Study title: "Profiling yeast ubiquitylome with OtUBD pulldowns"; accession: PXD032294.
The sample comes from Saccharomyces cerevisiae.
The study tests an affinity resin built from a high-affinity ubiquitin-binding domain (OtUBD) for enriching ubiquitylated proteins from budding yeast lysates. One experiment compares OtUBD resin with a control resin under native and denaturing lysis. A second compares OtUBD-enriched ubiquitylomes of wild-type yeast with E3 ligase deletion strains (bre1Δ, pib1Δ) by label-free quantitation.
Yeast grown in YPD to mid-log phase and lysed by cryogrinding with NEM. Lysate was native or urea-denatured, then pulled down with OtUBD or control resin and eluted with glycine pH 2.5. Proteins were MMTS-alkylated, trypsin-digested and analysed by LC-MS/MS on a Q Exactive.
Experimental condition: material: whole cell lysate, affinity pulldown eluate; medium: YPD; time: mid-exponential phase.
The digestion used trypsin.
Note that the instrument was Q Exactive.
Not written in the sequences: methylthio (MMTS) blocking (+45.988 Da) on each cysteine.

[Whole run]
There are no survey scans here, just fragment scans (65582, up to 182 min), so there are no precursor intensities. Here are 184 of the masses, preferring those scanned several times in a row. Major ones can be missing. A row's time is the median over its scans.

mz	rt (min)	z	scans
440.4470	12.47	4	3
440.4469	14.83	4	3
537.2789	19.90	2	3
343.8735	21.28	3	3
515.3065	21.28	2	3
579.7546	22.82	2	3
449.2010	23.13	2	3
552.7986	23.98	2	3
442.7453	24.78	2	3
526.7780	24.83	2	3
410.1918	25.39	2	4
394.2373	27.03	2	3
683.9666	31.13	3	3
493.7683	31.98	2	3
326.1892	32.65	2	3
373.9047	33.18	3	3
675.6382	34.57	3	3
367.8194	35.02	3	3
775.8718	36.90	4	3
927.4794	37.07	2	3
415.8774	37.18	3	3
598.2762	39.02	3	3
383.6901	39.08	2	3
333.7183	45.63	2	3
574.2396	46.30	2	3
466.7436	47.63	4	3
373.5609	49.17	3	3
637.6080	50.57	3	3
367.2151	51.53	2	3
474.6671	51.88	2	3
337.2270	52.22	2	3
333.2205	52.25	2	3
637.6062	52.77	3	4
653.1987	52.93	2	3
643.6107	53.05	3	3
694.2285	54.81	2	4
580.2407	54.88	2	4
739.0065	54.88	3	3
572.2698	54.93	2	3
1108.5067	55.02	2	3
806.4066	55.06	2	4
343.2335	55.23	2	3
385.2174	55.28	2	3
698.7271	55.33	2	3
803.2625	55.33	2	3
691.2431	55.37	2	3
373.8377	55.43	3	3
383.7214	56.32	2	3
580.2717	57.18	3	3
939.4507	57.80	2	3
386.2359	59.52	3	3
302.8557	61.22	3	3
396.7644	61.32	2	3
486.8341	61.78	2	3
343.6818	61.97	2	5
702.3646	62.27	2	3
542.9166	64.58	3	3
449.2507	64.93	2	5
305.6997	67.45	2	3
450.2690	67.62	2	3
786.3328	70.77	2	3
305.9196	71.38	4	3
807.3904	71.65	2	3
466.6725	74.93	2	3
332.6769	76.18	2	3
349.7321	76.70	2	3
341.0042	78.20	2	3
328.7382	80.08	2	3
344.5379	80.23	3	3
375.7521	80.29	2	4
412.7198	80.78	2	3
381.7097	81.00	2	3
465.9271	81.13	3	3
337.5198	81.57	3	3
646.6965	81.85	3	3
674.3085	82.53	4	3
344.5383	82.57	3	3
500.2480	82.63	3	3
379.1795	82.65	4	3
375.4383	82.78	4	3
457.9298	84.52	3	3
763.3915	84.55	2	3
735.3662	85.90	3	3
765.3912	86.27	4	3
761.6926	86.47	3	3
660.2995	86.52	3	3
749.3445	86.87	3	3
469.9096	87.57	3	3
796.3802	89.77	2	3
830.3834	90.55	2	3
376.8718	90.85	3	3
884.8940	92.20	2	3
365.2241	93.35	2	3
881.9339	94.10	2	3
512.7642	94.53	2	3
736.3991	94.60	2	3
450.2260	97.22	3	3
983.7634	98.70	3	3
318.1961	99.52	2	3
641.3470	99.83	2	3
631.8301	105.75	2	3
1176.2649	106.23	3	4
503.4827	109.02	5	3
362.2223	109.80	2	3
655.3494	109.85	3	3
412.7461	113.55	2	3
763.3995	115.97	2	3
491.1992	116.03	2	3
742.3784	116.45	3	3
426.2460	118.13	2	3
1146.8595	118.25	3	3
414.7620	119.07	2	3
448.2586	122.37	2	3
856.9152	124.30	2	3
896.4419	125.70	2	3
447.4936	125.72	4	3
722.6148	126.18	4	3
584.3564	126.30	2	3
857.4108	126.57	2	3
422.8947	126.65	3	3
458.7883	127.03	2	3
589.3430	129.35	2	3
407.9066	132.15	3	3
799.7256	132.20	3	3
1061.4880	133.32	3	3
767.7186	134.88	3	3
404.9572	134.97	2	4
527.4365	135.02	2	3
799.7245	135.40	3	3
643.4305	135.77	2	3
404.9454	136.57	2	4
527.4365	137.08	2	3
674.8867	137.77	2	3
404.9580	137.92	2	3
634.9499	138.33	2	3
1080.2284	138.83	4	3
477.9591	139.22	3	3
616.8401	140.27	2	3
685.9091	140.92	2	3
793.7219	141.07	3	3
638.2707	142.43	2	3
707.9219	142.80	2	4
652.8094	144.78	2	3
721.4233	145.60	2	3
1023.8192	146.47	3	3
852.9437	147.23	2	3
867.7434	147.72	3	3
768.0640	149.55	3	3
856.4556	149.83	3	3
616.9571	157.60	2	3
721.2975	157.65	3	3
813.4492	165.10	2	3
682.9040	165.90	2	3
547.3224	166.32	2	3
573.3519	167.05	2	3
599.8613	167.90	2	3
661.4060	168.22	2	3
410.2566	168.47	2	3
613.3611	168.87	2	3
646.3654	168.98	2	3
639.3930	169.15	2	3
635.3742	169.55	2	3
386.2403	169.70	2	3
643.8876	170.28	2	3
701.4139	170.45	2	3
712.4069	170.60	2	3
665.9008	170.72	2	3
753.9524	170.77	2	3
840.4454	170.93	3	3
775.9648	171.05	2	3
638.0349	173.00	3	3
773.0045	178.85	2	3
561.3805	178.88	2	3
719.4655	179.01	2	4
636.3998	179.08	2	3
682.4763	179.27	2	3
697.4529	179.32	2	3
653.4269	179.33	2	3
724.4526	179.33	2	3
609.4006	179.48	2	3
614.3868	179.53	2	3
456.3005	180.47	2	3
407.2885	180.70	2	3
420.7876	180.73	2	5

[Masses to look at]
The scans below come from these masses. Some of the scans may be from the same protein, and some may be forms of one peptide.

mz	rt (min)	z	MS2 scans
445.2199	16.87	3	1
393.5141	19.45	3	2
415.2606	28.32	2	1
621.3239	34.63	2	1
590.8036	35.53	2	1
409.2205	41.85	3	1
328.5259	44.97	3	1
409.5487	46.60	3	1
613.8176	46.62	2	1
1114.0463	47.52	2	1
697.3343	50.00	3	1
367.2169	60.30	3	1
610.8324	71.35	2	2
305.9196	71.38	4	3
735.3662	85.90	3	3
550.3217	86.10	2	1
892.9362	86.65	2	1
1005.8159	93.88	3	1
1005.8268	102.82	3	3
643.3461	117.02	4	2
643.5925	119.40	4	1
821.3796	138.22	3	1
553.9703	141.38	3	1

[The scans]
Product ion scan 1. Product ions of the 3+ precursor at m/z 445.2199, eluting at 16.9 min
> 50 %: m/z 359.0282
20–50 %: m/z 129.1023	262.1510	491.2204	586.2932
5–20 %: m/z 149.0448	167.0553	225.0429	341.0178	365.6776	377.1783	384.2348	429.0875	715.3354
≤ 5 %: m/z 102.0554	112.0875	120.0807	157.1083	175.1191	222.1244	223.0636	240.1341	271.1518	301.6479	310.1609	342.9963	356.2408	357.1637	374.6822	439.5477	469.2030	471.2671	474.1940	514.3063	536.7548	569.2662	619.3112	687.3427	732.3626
Proposed peptides:
1) RNLSDEKNDSR, probability 99%
Protein: Transposon Ty1-ER1 Gag-Pol polyprotein (TY1B-ER1, Q03612) (or a close relative)
Explained peaks: 102.0554 immonium E, 112.0875 immonium R-NH3, 157.1083 y1-H2O, 175.1191 y1, 262.1510 y2, 271.1518 b2, 301.6479 y5-NH3^2, 310.1609 y5^2, 356.2408 a3, 365.6776 y6-H2O^2, 374.6822 y6^2, 377.1783 y3, 384.2348 b3, 439.5477 parent-NH3^3, 471.2671 b4, 474.1940 y4-NH3, 491.2204 y4, 536.7548 b9^2, 569.2662 b5-NH3, 586.2932 b5, 619.3112 y5, 687.3427 a6, 715.3354 b6

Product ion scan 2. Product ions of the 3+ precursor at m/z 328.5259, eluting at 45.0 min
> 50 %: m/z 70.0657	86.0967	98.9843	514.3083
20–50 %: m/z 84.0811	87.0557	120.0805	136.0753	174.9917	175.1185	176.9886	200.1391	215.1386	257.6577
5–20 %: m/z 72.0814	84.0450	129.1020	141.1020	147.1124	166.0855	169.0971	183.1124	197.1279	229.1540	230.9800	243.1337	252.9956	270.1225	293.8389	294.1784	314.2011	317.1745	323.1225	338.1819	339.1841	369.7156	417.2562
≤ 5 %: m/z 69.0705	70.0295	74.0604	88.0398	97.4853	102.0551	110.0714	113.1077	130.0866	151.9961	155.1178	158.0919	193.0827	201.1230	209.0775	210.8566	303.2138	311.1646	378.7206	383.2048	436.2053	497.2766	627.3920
Proposed peptides:
1) NLEIPNKR, probability 99%
Protein: Vacuolar cation-chloride cotransporter 1 (VHC1, P38329)
Explained peaks: 70.0657 immonium P, 84.0450 immonium E-H2O, 84.0811 immonium K-NH3, 86.0967 immonium L/I, 87.0557 a1, 102.0551 immonium E, 158.0919 y1-NH3, 175.1185 y1, 200.1391 a2, 215.1386 int LE-CO, 243.1337 int LE, 257.6577 y4^2, 303.2138 y2, 314.2011 y5^2, 369.7156 y6-H2O^2, 378.7206 y6^2, 417.2562 y3, 497.2766 y4-NH3, 514.3083 y4, 627.3920 y5

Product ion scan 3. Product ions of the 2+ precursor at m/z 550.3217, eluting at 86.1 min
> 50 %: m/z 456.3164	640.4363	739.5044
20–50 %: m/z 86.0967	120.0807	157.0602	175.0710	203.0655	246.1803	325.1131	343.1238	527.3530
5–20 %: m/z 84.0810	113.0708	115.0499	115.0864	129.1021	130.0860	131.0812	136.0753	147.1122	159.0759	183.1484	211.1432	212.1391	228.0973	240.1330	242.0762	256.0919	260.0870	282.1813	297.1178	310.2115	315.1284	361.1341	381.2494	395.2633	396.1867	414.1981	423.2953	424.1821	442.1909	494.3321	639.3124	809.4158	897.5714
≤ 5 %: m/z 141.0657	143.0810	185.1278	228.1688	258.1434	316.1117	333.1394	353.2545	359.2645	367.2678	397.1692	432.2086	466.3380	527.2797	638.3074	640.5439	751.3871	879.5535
Proposed peptides:
1) SDGTVLAPIVK, probability 99%
Protein: Transposon Ty1-ER1 Gag-Pol polyprotein (TY1B-ER1, Q03612) (or a close relative)
Explained peaks: 84.0810 immonium K-NH3, 86.0967 immonium L/I, 129.1021 y1-H2O, 130.0860 y1-NH3, 131.0812 int GT-CO, 141.0657 int GT-H2O, 147.1122 y1, 159.0759 int GT, 175.0710 a2, 183.1484 int PI-CO, 185.1278 int LA, 203.0655 b2, 211.1432 int PI, 228.1688 y2-H2O, 240.1330 int GTV-H2O, 242.0762 b3-H2O, 246.1803 y2, 258.1434 int GTV, 260.0870 b3, 282.1813 int LAP, 310.2115 int PIV, 333.1394 a4, 343.1238 b4-H2O, 359.2645 y3, 361.1341 b4, 381.2494 int VLAP, 395.2633 int LAPI, 442.1909 b5-H2O, 456.3164 y4, 527.3530 y5, 640.4363 y6, 739.5044 y7, 897.5714 y9

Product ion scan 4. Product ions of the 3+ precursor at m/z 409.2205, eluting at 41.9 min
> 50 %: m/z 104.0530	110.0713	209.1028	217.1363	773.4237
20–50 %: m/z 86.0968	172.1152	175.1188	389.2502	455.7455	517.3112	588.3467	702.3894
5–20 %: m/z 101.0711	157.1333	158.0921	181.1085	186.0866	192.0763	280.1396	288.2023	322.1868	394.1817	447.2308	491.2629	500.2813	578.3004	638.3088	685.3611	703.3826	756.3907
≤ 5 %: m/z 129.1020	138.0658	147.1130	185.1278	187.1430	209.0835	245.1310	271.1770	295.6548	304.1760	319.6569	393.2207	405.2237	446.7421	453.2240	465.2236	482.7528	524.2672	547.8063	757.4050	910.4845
Proposed peptides:
1) MLAHANAQTIR, probability 99%
Protein: Transposon Ty1-ER1 Gag-Pol polyprotein (TY1B-ER1, Q03612) (or a close relative)
Explained peaks: 86.0968 immonium L/I, 101.0711 immonium Q, 104.0530 immonium M, 110.0713 immonium H, 157.1333 int LA-CO, 158.0921 y1-NH3, 175.1188 y1, 181.1085 int AH-CO, 185.1278 int LA, 186.0866 int AN, 209.1028 int AH, 217.1363 a2, 245.1310 b2, 271.1770 y2-NH3, 280.1396 int AHA, 288.2023 y2, 319.6569 b6^2, 322.1868 int LAH, 389.2502 y3, 393.2207 int LAHA, 394.1817 int AHAN, 446.7421 y8-H2O^2, 447.2308 y8-NH3^2, 453.2240 b4, 455.7455 y8^2, 482.7528 y9-NH3^2, 491.2629 y9^2, 500.2813 y4-NH3, 517.3112 y4, 524.2672 b5, 547.8063 y10^2, 588.3467 y5, 638.3088 b6, 685.3611 y6-NH3, 702.3894 y6, 773.4237 y7, 910.4845 y8

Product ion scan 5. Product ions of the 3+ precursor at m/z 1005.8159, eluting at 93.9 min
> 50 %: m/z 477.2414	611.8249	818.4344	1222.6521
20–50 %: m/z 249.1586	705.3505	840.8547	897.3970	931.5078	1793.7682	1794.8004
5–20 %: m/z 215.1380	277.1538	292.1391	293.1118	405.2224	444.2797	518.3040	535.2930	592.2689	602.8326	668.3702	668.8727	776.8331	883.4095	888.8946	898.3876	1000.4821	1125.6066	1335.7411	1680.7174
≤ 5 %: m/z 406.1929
Proposed peptides:
1) LTESTVNHTNHSDDELPGHLLLDSGASR, probability 90%
Protein: Transposon Ty1-ER1 Gag-Pol polyprotein (TY1B-ER1, Q03612) (or a close relative)
Explained peaks: 215.1380 b2, 292.1391 int PGH, 405.2224 int LPGH, 477.2414 y5, 518.3040 int PGHLL, 592.2689 y6, 602.8326 y12-H2O^2, 611.8249 y12^2, 668.3702 y13^2, 668.8727 y13^2 13C, 705.3505 y7, 818.4344 y8, 840.8547 b15^2, 888.8946 b16-NH3^2, 897.3970 b16^2, 931.5078 y9, 1125.6066 y11, 1222.6521 y12, 1335.7411 y13, 1680.7174 b15, 1793.7682 b16

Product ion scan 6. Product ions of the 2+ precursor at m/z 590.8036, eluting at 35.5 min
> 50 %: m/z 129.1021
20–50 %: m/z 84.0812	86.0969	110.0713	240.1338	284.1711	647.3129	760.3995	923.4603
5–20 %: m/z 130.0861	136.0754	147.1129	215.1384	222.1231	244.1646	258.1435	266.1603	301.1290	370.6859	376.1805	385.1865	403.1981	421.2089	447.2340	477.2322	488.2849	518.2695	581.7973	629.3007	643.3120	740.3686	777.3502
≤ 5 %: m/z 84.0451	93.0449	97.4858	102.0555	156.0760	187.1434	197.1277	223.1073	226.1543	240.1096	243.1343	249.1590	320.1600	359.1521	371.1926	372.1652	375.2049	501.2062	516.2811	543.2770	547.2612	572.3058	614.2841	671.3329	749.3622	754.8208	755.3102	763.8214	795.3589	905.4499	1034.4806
Proposed peptides:
1) EKYIEAYHK, probability 99%
Protein: Transposon Ty1-ER1 Gag-Pol polyprotein (TY1B-ER1, Q03612) (or a close relative)
Explained peaks: 84.0451 immonium E-H2O, 84.0812 immonium K-NH3, 86.0969 immonium L/I, 102.0555 a1, 110.0713 immonium H, 129.1021 y1-H2O, 130.0861 y1-NH3, 136.0754 immonium Y, 147.1129 y1, 215.1384 int IE-CO, 240.1338 b2-H2O, 243.1343 int IE, 258.1435 b2, 266.1603 y2-H2O, 284.1711 y2, 301.1290 int YH, 372.1652 int AYH, 403.1981 b3-H2O, 421.2089 b3, 447.2340 y3, 477.2322 int YIEA, 501.2062 int EAYH, 516.2811 b4-H2O, 518.2695 y4, 581.7973 parent-H2O^2, 629.3007 y5-H2O, 647.3129 y5, 760.3995 y6, 905.4499 y7-H2O, 923.4603 y7, 1034.4806 b8

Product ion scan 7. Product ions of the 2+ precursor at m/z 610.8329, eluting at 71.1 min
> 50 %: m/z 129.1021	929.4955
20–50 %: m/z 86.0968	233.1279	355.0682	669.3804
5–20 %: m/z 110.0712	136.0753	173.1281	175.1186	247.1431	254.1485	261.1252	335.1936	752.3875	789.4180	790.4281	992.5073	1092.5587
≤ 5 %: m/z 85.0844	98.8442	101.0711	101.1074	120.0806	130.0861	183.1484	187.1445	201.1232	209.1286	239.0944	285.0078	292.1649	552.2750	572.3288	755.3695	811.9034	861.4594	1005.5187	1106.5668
Proposed peptides:
1) KYPYPFIHR, probability 99%
Protein: Transposon Ty1-ER1 Gag-Pol polyprotein (TY1B-ER1, Q03612) (or a close relative)
Explained peaks: 86.0968 immonium L/I, 101.1074 a1, 110.0712 immonium H, 120.0806 immonium F, 136.0753 immonium Y, 175.1186 y1, 292.1649 b2, 335.1936 y5^2, 552.2750 b4, 572.3288 y4, 669.3804 y5, 929.4955 y7, 1092.5587 y8

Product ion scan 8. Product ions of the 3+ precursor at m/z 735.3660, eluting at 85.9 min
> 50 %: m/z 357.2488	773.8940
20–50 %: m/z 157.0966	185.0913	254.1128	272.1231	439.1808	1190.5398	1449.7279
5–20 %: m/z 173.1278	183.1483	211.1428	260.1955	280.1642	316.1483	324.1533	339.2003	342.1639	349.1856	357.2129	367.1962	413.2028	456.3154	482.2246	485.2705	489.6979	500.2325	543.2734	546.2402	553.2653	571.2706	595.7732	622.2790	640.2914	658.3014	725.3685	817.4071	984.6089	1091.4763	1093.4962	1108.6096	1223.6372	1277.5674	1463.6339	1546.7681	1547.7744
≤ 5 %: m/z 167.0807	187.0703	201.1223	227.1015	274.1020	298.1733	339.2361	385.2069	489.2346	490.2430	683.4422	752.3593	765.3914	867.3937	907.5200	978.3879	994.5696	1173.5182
Proposed peptides:
1) SPSIDASPPEN[Deamidated]NSSHNIVPIK, probability 95%
Protein: Transposon Ty1-ER1 Gag-Pol polyprotein (TY1B-ER1, Q03612) (or a close relative)
Explained peaks: 157.0966 a2, 167.0807 b2-H2O, 173.1278 int SI-CO, 183.1483 int PI-CO, 185.0913 b2, 187.0703 int DA, 201.1223 int SI, 211.1428 int PI, 227.1015 int PE, 254.1128 b3-H2O, 260.1955 y2, 272.1231 b3, 274.1020 int DAS, 280.1642 int PSI-H2O, 298.1733 int PSI, 316.1483 int SID, 324.1533 int PPE, 339.2361 y3-H2O, 357.2129 a4, 357.2488 y3, 367.1962 b4-H2O, 385.2069 b4, 413.2028 int PSID, 439.1808 int PPEN[Deamidated], 456.3154 y4, 482.2246 b5-H2O, 500.2325 b5, 543.2734 a6, 553.2653 b6-H2O, 571.2706 b6, 640.2914 b7-H2O, 658.3014 b7, 683.4422 y6, 725.3685 y13^2, 773.8940 y14^2, 817.4071 y15^2, 994.5696 y9, 1108.6096 y10, 1223.6372 y11, 1449.7279 y13, 1546.7681 y14, 1547.7744 y14 13C

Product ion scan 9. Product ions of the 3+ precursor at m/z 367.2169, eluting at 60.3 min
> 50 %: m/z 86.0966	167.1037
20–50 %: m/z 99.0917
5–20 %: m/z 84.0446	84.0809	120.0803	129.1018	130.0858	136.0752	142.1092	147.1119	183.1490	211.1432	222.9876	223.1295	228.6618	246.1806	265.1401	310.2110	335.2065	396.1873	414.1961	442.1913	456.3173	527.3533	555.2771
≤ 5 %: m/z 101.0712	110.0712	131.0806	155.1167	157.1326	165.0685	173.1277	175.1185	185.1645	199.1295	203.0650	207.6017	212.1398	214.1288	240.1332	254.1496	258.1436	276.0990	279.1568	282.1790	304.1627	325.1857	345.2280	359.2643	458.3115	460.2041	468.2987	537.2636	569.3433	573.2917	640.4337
The same neutral mass as scan 3, at another charge, but 26 min earlier. Recurring here: that scan's b2, y1, y2, y3, y4, y5 and y6.
Proposed peptides:
1) SDGTVLAPIVK, probability 99%
Protein: Transposon Ty1-ER1 Gag-Pol polyprotein (TY1B-ER1, Q03612) (or a close relative)
Explained peaks: 84.0809 immonium K-NH3, 86.0966 immonium L/I, 129.1018 y1-H2O, 130.0858 y1-NH3, 147.1119 y1, 203.0650 b2, 228.6618 y4^2, 240.1332 int GTV-H2O, 246.1806 y2, 258.1436 int GTV, 282.1790 int LAP, 310.2110 int PIV, 359.2643 y3, 442.1913 b5-H2O, 456.3173 y4, 460.2041 b5, 527.3533 y5, 555.2771 b6-H2O, 573.2917 b6, 640.4337 y6

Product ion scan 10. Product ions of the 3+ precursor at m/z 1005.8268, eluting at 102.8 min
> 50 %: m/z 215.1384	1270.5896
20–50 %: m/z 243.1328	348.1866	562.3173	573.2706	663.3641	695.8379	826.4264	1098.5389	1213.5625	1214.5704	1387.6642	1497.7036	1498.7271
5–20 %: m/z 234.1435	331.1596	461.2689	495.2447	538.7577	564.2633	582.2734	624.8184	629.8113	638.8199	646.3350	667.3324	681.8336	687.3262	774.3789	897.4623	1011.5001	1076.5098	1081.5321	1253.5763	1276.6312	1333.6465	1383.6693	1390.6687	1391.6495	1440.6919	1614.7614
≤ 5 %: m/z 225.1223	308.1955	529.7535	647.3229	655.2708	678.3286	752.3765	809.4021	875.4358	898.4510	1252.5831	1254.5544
Proposed peptides:
1) ELPPINSHQTNSSLGGIGDSNAYTTINSK, probability 99%
Protein: Transposon Ty1-ER1 Gag-Pol polyprotein (TY1B-ER1, Q03612) (or a close relative)
Explained peaks: 215.1384 a2, 225.1223 b2-H2O, 234.1435 y2, 243.1328 b2, 308.1955 int LPP, 331.1596 y3-NH3, 348.1866 y3, 461.2689 y4, 562.3173 y5, 646.3350 y6-NH3, 663.3641 y6, 809.4021 y7-NH3, 826.4264 y7, 897.4623 y8, 1011.5001 y9, 1098.5389 y10, 1213.5625 y11, 1214.5704 b11-NH3, 1252.5831 y12-H2O, 1270.5896 y12, 1383.6693 y13, 1387.6642 b13-H2O, 1391.6495 b27^2, 1440.6919 y14, 1497.7036 y15

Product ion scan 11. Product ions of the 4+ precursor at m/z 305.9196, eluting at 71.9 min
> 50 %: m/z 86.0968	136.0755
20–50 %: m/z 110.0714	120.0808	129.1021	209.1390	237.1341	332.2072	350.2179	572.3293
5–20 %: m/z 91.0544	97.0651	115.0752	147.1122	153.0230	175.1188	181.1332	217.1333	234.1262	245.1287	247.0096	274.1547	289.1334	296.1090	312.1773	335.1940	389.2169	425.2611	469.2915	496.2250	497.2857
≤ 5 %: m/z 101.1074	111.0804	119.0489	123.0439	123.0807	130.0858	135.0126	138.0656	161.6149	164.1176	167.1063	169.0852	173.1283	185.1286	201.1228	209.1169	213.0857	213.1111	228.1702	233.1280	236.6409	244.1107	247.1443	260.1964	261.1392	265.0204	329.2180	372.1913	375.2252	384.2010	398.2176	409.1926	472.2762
Same neutral mass as scan 7, at another charge. Shared peaks include scan 7's y1, y4 and y5^2.
Proposed peptides:
1) KYPYPFIHR, probability 99%
Protein: Transposon Ty1-ER1 Gag-Pol polyprotein (TY1B-ER1, Q03612) (or a close relative)
Explained peaks: 86.0968 immonium L/I, 101.1074 a1, 110.0714 immonium H, 120.0808 immonium F, 136.0755 immonium Y, 175.1188 y1, 217.1333 int PF-CO, 233.1280 y7^4, 245.1287 int PF, 274.1547 b2-H2O, 312.1773 y2, 335.1940 y5^2, 372.1913 b3-NH3, 389.2169 b3, 398.2176 int FIH, 425.2611 y3, 572.3293 y4

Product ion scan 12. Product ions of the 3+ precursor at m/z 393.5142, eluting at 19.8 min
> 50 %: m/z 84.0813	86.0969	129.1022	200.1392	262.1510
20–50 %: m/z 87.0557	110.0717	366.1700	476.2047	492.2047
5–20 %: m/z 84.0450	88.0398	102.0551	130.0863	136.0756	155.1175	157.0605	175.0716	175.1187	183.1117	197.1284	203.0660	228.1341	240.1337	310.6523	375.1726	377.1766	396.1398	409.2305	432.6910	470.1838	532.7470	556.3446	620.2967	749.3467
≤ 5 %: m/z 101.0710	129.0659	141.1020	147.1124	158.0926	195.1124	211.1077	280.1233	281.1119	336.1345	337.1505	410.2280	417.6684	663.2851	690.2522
Relative to scan 1, this peptide measures about 155.12 Da lighter. The peaks in common include scan 1's y1, y2 and y3.
Proposed peptides:
1) NLSDEKN[Deamidated]DSR, probability 99%
Protein: Transposon Ty1-ER1 Gag-Pol polyprotein (TY1B-ER1, Q03612) (or a close relative)
Explained peaks: 84.0450 immonium E-H2O, 84.0813 immonium K-NH3, 86.0969 immonium L/I, 87.0557 a1, 88.0398 immonium D, 102.0551 immonium E, 158.0926 y1-NH3, 175.0716 int SD-CO, 175.1187 y1, 200.1392 a2, 203.0660 int SD, 211.1077 b2-NH3, 228.1341 b2, 262.1510 y2, 310.6523 y5^2, 366.1700 y6-H2O^2, 375.1726 y6^2, 377.1766 y3, 432.6910 y7^2, 476.2047 y8^2, 492.2047 y4, 532.7470 y9^2, 620.2967 y5, 749.3467 y6

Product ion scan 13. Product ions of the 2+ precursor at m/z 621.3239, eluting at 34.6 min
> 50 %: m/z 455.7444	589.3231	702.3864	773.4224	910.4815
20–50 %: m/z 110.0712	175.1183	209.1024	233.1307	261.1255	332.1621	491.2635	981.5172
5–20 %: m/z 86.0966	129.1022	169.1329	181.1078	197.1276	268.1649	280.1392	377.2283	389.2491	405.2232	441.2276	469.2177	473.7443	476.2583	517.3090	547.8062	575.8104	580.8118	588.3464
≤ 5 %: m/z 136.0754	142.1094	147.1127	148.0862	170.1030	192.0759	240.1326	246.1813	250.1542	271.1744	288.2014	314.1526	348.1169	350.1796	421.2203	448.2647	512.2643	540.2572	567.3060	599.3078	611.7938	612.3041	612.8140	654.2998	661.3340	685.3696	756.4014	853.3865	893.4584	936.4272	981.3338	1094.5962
Compared with scan 4, the neutral mass is about 15.99 Da heavier. The peaks in common include scan 4's y4, y5, y6, y7, y8, y8^2, y9^2 and y10^2. Moved by the same mass: scan 4's b2 to 261.1255, b4 to 469.2177, b5 to 540.2572, b6 to 654.2998.
Proposed peptides:
1) M[Oxidation]LAHANAQTIR, probability 99%
Protein: Transposon Ty1-ER1 Gag-Pol polyprotein (TY1B-ER1, Q03612) (or a close relative)
Explained peaks: 86.0966 immonium L/I, 110.0712 immonium H, 175.1183 y1, 181.1078 int AH-CO, 197.1276 b2-CH4SO, 209.1024 int AH, 233.1307 a2, 261.1255 b2, 268.1649 b3-CH4SO, 271.1744 y2-NH3, 280.1392 int AHA, 288.2014 y2, 314.1526 b3-H2O, 332.1621 b3, 389.2491 y3, 405.2232 b4-CH4SO, 441.2276 a4, 455.7444 y8^2, 469.2177 b4, 476.2583 b5-CH4SO, 491.2635 y9^2, 512.2643 a5, 517.3090 y4, 540.2572 b5, 547.8062 y10^2, 588.3464 y5, 589.3231 parent-CH4SO^2, 612.8140 parent-NH3^2, 654.2998 b6, 661.3340 b7-CH4SO, 702.3864 y6, 756.4014 y7-NH3, 773.4224 y7, 853.3865 b8, 893.4584 y8-NH3, 910.4815 y8, 936.4272 b9-H2O, 981.5172 y9, 1094.5962 y10

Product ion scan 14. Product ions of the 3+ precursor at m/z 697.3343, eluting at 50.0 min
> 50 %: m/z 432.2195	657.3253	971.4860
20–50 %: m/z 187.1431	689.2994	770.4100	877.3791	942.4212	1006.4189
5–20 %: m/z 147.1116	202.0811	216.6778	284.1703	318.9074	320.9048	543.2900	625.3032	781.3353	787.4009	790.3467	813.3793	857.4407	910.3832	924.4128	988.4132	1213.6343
Proposed peptides:
1) RSSTPQISNIESTGSGGM[Oxidation]HK, probability 99%
Protein: Transposon Ty1-ER1 Gag-Pol polyprotein (TY1B-ER1, Q03612) (or a close relative)
Explained peaks: 147.1116 y1, 202.0811 int SN, 284.1703 y2, 432.2195 b4, 625.3032 y7-CH4SO, 657.3253 b6, 689.2994 y7, 770.4100 b7, 790.3467 y8, 813.3793 y9-CH4SO, 857.4407 b8, 877.3791 y9, 942.4212 y10-CH4SO, 971.4860 b9, 988.4132 y10-H2O, 1006.4189 y10

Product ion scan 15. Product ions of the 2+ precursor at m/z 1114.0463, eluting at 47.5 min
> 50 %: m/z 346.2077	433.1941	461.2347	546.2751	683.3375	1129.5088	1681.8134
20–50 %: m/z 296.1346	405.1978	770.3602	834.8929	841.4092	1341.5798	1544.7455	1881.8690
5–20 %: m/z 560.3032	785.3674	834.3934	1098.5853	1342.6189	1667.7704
Proposed peptides:
1) SAHHIHSASSNPDINVVDAQK, probability 99%
Protein: Transposon Ty1-ER1 Gag-Pol polyprotein (TY1B-ER1, Q03612) (or a close relative)
Explained peaks: 296.1346 b3, 346.2077 y3, 405.1978 a4, 433.1941 b4, 461.2347 y4, 546.2751 b5, 560.3032 y5, 683.3375 b6, 770.3602 b7, 834.3934 b16^2, 834.8929 b16^2 13C, 841.4092 b8, 1098.5853 y10, 1129.5088 b11, 1341.5798 b13, 1544.7455 y15, 1667.7704 b16, 1681.8134 y16, 1881.8690 b18

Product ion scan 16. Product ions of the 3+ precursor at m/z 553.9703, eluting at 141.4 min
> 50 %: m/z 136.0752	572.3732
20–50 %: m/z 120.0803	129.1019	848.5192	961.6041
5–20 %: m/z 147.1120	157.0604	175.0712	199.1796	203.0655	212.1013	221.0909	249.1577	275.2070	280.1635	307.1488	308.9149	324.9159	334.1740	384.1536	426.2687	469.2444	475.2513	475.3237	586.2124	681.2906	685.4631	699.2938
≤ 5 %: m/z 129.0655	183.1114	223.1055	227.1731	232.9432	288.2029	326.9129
Proposed peptides:
1) N[Deamidated]SYGYIIYLPSLKK, probability 98%
Protein: Transposon Ty1-ER1 Gag-Pol polyprotein (TY1B-ER1, Q03612) (or a close relative)
Explained peaks: 129.1019 y1-H2O, 136.0752 immonium Y, 147.1120 y1, 175.0712 a2, 199.1796 int II-CO, 203.0655 b2, 221.0909 int YG, 227.1731 int II, 275.2070 y2, 334.1740 int GYI, 384.1536 int YGY, 426.2687 int PSLK, 475.3237 y4, 572.3732 y5, 586.2124 b5, 681.2906 b6-H2O, 685.4631 y6, 699.2938 b6, 848.5192 y7, 961.6041 y8

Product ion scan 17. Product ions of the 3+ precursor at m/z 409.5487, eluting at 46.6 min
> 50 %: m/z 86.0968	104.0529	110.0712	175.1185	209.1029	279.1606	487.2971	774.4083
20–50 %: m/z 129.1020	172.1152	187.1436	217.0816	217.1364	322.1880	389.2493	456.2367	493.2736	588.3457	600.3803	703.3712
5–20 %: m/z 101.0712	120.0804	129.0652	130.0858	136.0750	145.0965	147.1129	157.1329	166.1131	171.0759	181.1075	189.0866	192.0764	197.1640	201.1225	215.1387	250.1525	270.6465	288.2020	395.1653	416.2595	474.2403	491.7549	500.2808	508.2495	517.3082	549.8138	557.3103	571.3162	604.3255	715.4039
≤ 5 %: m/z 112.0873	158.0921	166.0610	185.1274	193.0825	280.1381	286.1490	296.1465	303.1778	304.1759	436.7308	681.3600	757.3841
Against scan 4, this peptide measures about 0.98 Da heavier. Recurring here: scan 4's y1, y2, y3, y4 and y5. Moved by the same mass, divided by the ion's charge: scan 4's y6 to 703.3712, y7 to 774.4083, y8^2 to 456.2367, y9^2 to 491.7549.
Proposed peptides:
1) MLAHAN[Deamidated]AQTIR, probability 99%
Protein: Transposon Ty1-ER1 Gag-Pol polyprotein (TY1B-ER1, Q03612) (or a close relative)
Explained peaks: 86.0968 immonium L/I, 101.0712 immonium Q, 104.0529 immonium M, 110.0712 immonium H, 112.0873 immonium R-NH3, 157.1329 int LA-CO, 158.0921 y1-NH3, 175.1185 y1, 181.1075 int AH-CO, 185.1274 int LA, 187.1436 int TI-CO, 209.1029 int AH, 215.1387 int TI, 217.1364 a2, 250.1525 y4-H2O^2, 280.1381 int AHA, 288.2020 y2, 322.1880 int LAH, 389.2493 y3, 395.1653 int AHAN[Deamidated], 456.2367 y8^2, 491.7549 y9^2, 500.2808 y4-NH3, 517.3082 y4, 571.3162 y5-NH3, 588.3457 y5, 703.3712 y6, 757.3841 y7-NH3, 774.4083 y7

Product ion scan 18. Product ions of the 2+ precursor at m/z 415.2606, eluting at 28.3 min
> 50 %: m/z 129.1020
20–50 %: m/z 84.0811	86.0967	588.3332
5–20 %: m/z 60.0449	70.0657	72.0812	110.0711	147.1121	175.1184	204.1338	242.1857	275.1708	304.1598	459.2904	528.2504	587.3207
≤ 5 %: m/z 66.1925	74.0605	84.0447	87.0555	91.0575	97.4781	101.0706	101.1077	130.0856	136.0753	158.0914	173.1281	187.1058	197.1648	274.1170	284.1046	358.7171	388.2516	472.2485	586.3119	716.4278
Proposed peptides:
1) LKEAIAGK, probability 99%
Protein: Zinc finger chaperone ZPR1 (ZPR1, P53303)
Explained peaks: 84.0447 immonium E-H2O, 84.0811 immonium K-NH3, 86.0967 immonium L/I, 101.1077 immonium K, 129.1020 y1-H2O, 130.0856 y1-NH3, 147.1121 y1, 187.1058 y2-NH3, 204.1338 y2, 242.1857 b2, 275.1708 y3, 358.7171 y7^2, 388.2516 y4, 459.2904 y5, 588.3332 y6, 716.4278 y7

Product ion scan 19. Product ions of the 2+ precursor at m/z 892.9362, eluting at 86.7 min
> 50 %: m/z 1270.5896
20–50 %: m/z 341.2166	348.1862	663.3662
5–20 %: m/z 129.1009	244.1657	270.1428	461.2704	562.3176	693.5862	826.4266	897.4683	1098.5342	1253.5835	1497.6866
Relative to scan 10, this peptide measures about 1230.60 Da lighter. Recurring here: that scan's y3, y4, y5, y6, y7, y8, y10 and y12.
Proposed peptides:
1) SSLGGIGDSNAYTTINSK, probability 90%
Protein: Transposon Ty1-ER1 Gag-Pol polyprotein (TY1B-ER1, Q03612) (or a close relative)
Explained peaks: 129.1009 y1-H2O, 270.1428 b3-H2O, 341.2166 int LGGI, 348.1862 y3, 461.2704 y4, 562.3176 y5, 663.3662 y6, 826.4266 y7, 897.4683 y8, 1098.5342 y10, 1270.5896 y12

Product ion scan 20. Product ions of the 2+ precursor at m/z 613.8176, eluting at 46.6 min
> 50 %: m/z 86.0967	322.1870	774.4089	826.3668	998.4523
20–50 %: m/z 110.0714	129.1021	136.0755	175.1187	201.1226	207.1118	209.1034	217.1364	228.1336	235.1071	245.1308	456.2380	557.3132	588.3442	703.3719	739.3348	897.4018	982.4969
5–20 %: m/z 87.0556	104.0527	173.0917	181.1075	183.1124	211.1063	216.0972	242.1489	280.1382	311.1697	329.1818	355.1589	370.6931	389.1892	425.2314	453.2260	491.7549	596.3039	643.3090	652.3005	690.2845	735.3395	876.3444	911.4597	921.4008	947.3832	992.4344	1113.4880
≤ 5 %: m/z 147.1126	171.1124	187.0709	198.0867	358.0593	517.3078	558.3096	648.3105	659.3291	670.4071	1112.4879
Same neutral mass as scan 17, at another charge and at about the same time. Recurring here: scan 17's y1, y4, y5, y6, y7, y8^2 and y9^2.
Proposed peptides:
1) MLAHAN[Deamidated]AQTIR, probability 99%
Protein: Transposon Ty1-ER1 Gag-Pol polyprotein (TY1B-ER1, Q03612) (or a close relative)
Explained peaks: 86.0967 immonium L/I, 104.0527 immonium M, 110.0714 immonium H, 175.1187 y1, 217.1364 a2, 245.1308 b2, 280.1382 int AHA, 322.1870 int LAH, 425.2314 a4, 453.2260 b4, 456.2380 y8^2, 491.7549 y9^2, 517.3078 y4, 588.3442 y5, 703.3719 y6, 774.4089 y7, 911.4597 y8, 982.4969 y9

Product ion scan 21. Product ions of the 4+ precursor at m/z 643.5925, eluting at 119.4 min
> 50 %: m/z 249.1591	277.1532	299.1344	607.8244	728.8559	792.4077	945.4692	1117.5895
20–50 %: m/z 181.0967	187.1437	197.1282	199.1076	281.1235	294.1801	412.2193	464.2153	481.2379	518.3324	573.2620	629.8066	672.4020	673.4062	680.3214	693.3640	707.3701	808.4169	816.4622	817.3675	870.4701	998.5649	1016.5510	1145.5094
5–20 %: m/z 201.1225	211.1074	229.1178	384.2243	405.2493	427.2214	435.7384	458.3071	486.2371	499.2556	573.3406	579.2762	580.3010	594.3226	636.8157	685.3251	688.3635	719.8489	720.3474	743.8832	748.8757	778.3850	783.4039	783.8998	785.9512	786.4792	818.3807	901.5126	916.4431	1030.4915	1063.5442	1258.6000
Proposed peptides:
1) KYLLPSNISVPTIN[Deamidated]NVHTSESTR, probability 90%
2) KYLLPSNISVPTINN[Deamidated]VHTSESTR, probability 5%
Protein: Transposon Ty1-ER1 Gag-Pol polyprotein (TY1B-ER1, Q03612) (or a close relative)
Explained peaks, assuming the first: 281.1235 int PSN-H2O, 299.1344 int PSN, 405.2493 b3, 412.2193 int LPSN, 427.2214 int PTIN[Deamidated], 486.2371 y13^3, 518.3324 b4, 573.2620 y10^2, 579.2762 y5, 629.8066 y11^2, 680.3214 y6, 719.8489 y13-H2O^2, 720.3474 y13-NH3^2, 728.8559 y13^2, 778.3850 y14^2, 816.4622 b7, 817.3675 y7, 916.4431 y8, 998.5649 b9-H2O, 1030.4915 y9, 1145.5094 y10, 1258.6000 y11

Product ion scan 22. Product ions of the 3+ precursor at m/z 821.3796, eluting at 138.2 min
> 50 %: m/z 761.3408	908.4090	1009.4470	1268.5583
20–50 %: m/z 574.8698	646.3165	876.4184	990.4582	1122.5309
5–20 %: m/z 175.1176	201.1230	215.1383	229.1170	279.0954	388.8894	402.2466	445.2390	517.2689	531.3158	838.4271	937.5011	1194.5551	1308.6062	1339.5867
Proposed peptides:
1) ESRLDQFNYDALTFDEDLNR via the M+1 peak, probability 99%
Protein: Transposon Ty1-ER1 Gag-Pol polyprotein (TY1B-ER1, Q03612) (or a close relative)
Explained peaks: 175.1176 y1, 201.1230 int LD-CO, 215.1383 int LT, 229.1170 int LD, 279.0954 int YD, 402.2466 y3, 517.2689 y4, 646.3165 y5, 761.3408 y6, 876.4184 b7, 908.4090 y7, 990.4582 b8, 1009.4470 y8, 1122.5309 y9, 1268.5583 b10, 1308.6062 y11, 1339.5867 b11

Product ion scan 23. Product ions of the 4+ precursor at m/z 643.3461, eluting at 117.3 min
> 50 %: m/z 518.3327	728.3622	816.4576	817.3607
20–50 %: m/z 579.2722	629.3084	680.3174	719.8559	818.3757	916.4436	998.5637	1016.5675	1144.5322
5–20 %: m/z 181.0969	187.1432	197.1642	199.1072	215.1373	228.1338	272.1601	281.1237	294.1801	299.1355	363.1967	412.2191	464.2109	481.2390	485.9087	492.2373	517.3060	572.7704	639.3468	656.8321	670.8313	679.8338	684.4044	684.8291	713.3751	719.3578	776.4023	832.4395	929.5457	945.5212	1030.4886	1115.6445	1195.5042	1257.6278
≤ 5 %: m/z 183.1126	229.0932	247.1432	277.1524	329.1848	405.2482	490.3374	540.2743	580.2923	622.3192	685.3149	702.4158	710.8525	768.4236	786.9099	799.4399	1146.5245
Compared with scan 21, the neutral mass is about 0.99 Da lighter. Shared peaks include scan 21's b3, b4, b7, y5, y6, y8 and y9. Moved by the same mass, divided by the ion's charge: scan 21's y10 to 1144.5322, y10^2 to 572.7704, y11 to 1257.6278, y11^2 to 629.3084, y13^2 to 728.3622.
Proposed peptides:
1) KYLLPSNISVPTINNVHTSESTR, probability 99%
Protein: Transposon Ty1-ER1 Gag-Pol polyprotein (TY1B-ER1, Q03612) (or a close relative)
Explained peaks: 181.0969 int PT-H2O, 187.1432 int TI-CO, 199.1072 int PT, 215.1373 int TI, 228.1338 int NI, 229.0932 int NN, 277.1524 int YL, 281.1237 int PSN-H2O, 299.1355 int PSN, 363.1967 y3, 405.2482 b3, 412.2191 int LPSN, 485.9087 y13^3, 490.3374 a4, 492.2373 y4, 518.3327 b4, 540.2743 int PTINN, 572.7704 y10^2, 579.2722 y5, 629.3084 y11^2, 639.3468 int PTINNV, 670.8313 y12-H2O^2, 679.8338 y12^2, 680.3174 y6, 684.4044 b6-H2O, 702.4158 b6, 719.3578 y13-H2O^2, 719.8559 y13-NH3^2, 728.3622 y13^2, 799.4399 b7-NH3, 816.4576 b7, 916.4436 y8, 929.5457 b8, 998.5637 b9-H2O, 1016.5675 b9, 1030.4886 y9, 1115.6445 b10, 1144.5322 y10, 1257.6278 y11

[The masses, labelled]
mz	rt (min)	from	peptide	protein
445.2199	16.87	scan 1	RNLSDEKNDSR	TY1B-ER1 (or a close relative)
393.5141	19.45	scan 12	NLSDEKN[Deamidated]DSR	TY1B-ER1 (or a close relative)
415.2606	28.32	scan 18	LKEAIAGK	ZPR1
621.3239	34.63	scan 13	M[Oxidation]LAHANAQTIR	TY1B-ER1 (or a close relative)
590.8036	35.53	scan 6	EKYIEAYHK	TY1B-ER1 (or a close relative)
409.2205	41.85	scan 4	MLAHANAQTIR	TY1B-ER1 (or a close relative)
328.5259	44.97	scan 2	NLEIPNKR	VHC1
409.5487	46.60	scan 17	MLAHAN[Deamidated]AQTIR	TY1B-ER1 (or a close relative)
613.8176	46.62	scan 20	MLAHAN[Deamidated]AQTIR	TY1B-ER1 (or a close relative)
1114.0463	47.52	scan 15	SAHHIHSASSNPDINVVDAQK	TY1B-ER1 (or a close relative)
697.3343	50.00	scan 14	RSSTPQISNIESTGSGGM[Oxidation]HK	TY1B-ER1 (or a close relative)
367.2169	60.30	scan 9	SDGTVLAPIVK	TY1B-ER1 (or a close relative)
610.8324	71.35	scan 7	KYPYPFIHR	TY1B-ER1 (or a close relative)
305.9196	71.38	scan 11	KYPYPFIHR	TY1B-ER1 (or a close relative)
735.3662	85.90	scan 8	SPSIDASPPEN[Deamidated]NSSHNIVPIK	TY1B-ER1 (or a close relative)
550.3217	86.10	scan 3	SDGTVLAPIVK	TY1B-ER1 (or a close relative)
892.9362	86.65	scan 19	SSLGGIGDSNAYTTINSK	TY1B-ER1 (or a close relative)
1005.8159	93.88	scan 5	LTESTVNHTNHSDDELPGHLLLDSGASR	TY1B-ER1 (or a close relative)
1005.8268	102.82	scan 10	ELPPINSHQTNSSLGGIGDSNAYTTINSK	TY1B-ER1 (or a close relative)
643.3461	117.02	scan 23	KYLLPSNISVPTINNVHTSESTR	TY1B-ER1 (or a close relative)
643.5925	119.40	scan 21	KYLLPSNISVPTIN[Deamidated]NVHTSESTR (site uncertain)	TY1B-ER1 (or a close relative)
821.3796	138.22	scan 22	ESRLDQFNYDALTFDEDLNR via the M+1 peak	TY1B-ER1 (or a close relative)
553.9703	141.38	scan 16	N[Deamidated]SYGYIIYLPSLKK	TY1B-ER1 (or a close relative)

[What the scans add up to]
- Scans 1, 3, 4, 5, 6, 7, 8, 9, 10, 11, 12, 13, 14, 15, 16, 17, 19, 20, 21, 22 and 23: 15 peptides of Transposon Ty1-ER1 Gag-Pol polyprotein (TY1B-ER1, Q03612). These scans cover residues 362-372, 439-466, 471-491, 549-559, 569-611, 866-879, 893-912, 1003-1022, 1093-1113, 1150-1178 and 1248-1256 of its 1755 residues. Each could also come from a close relative.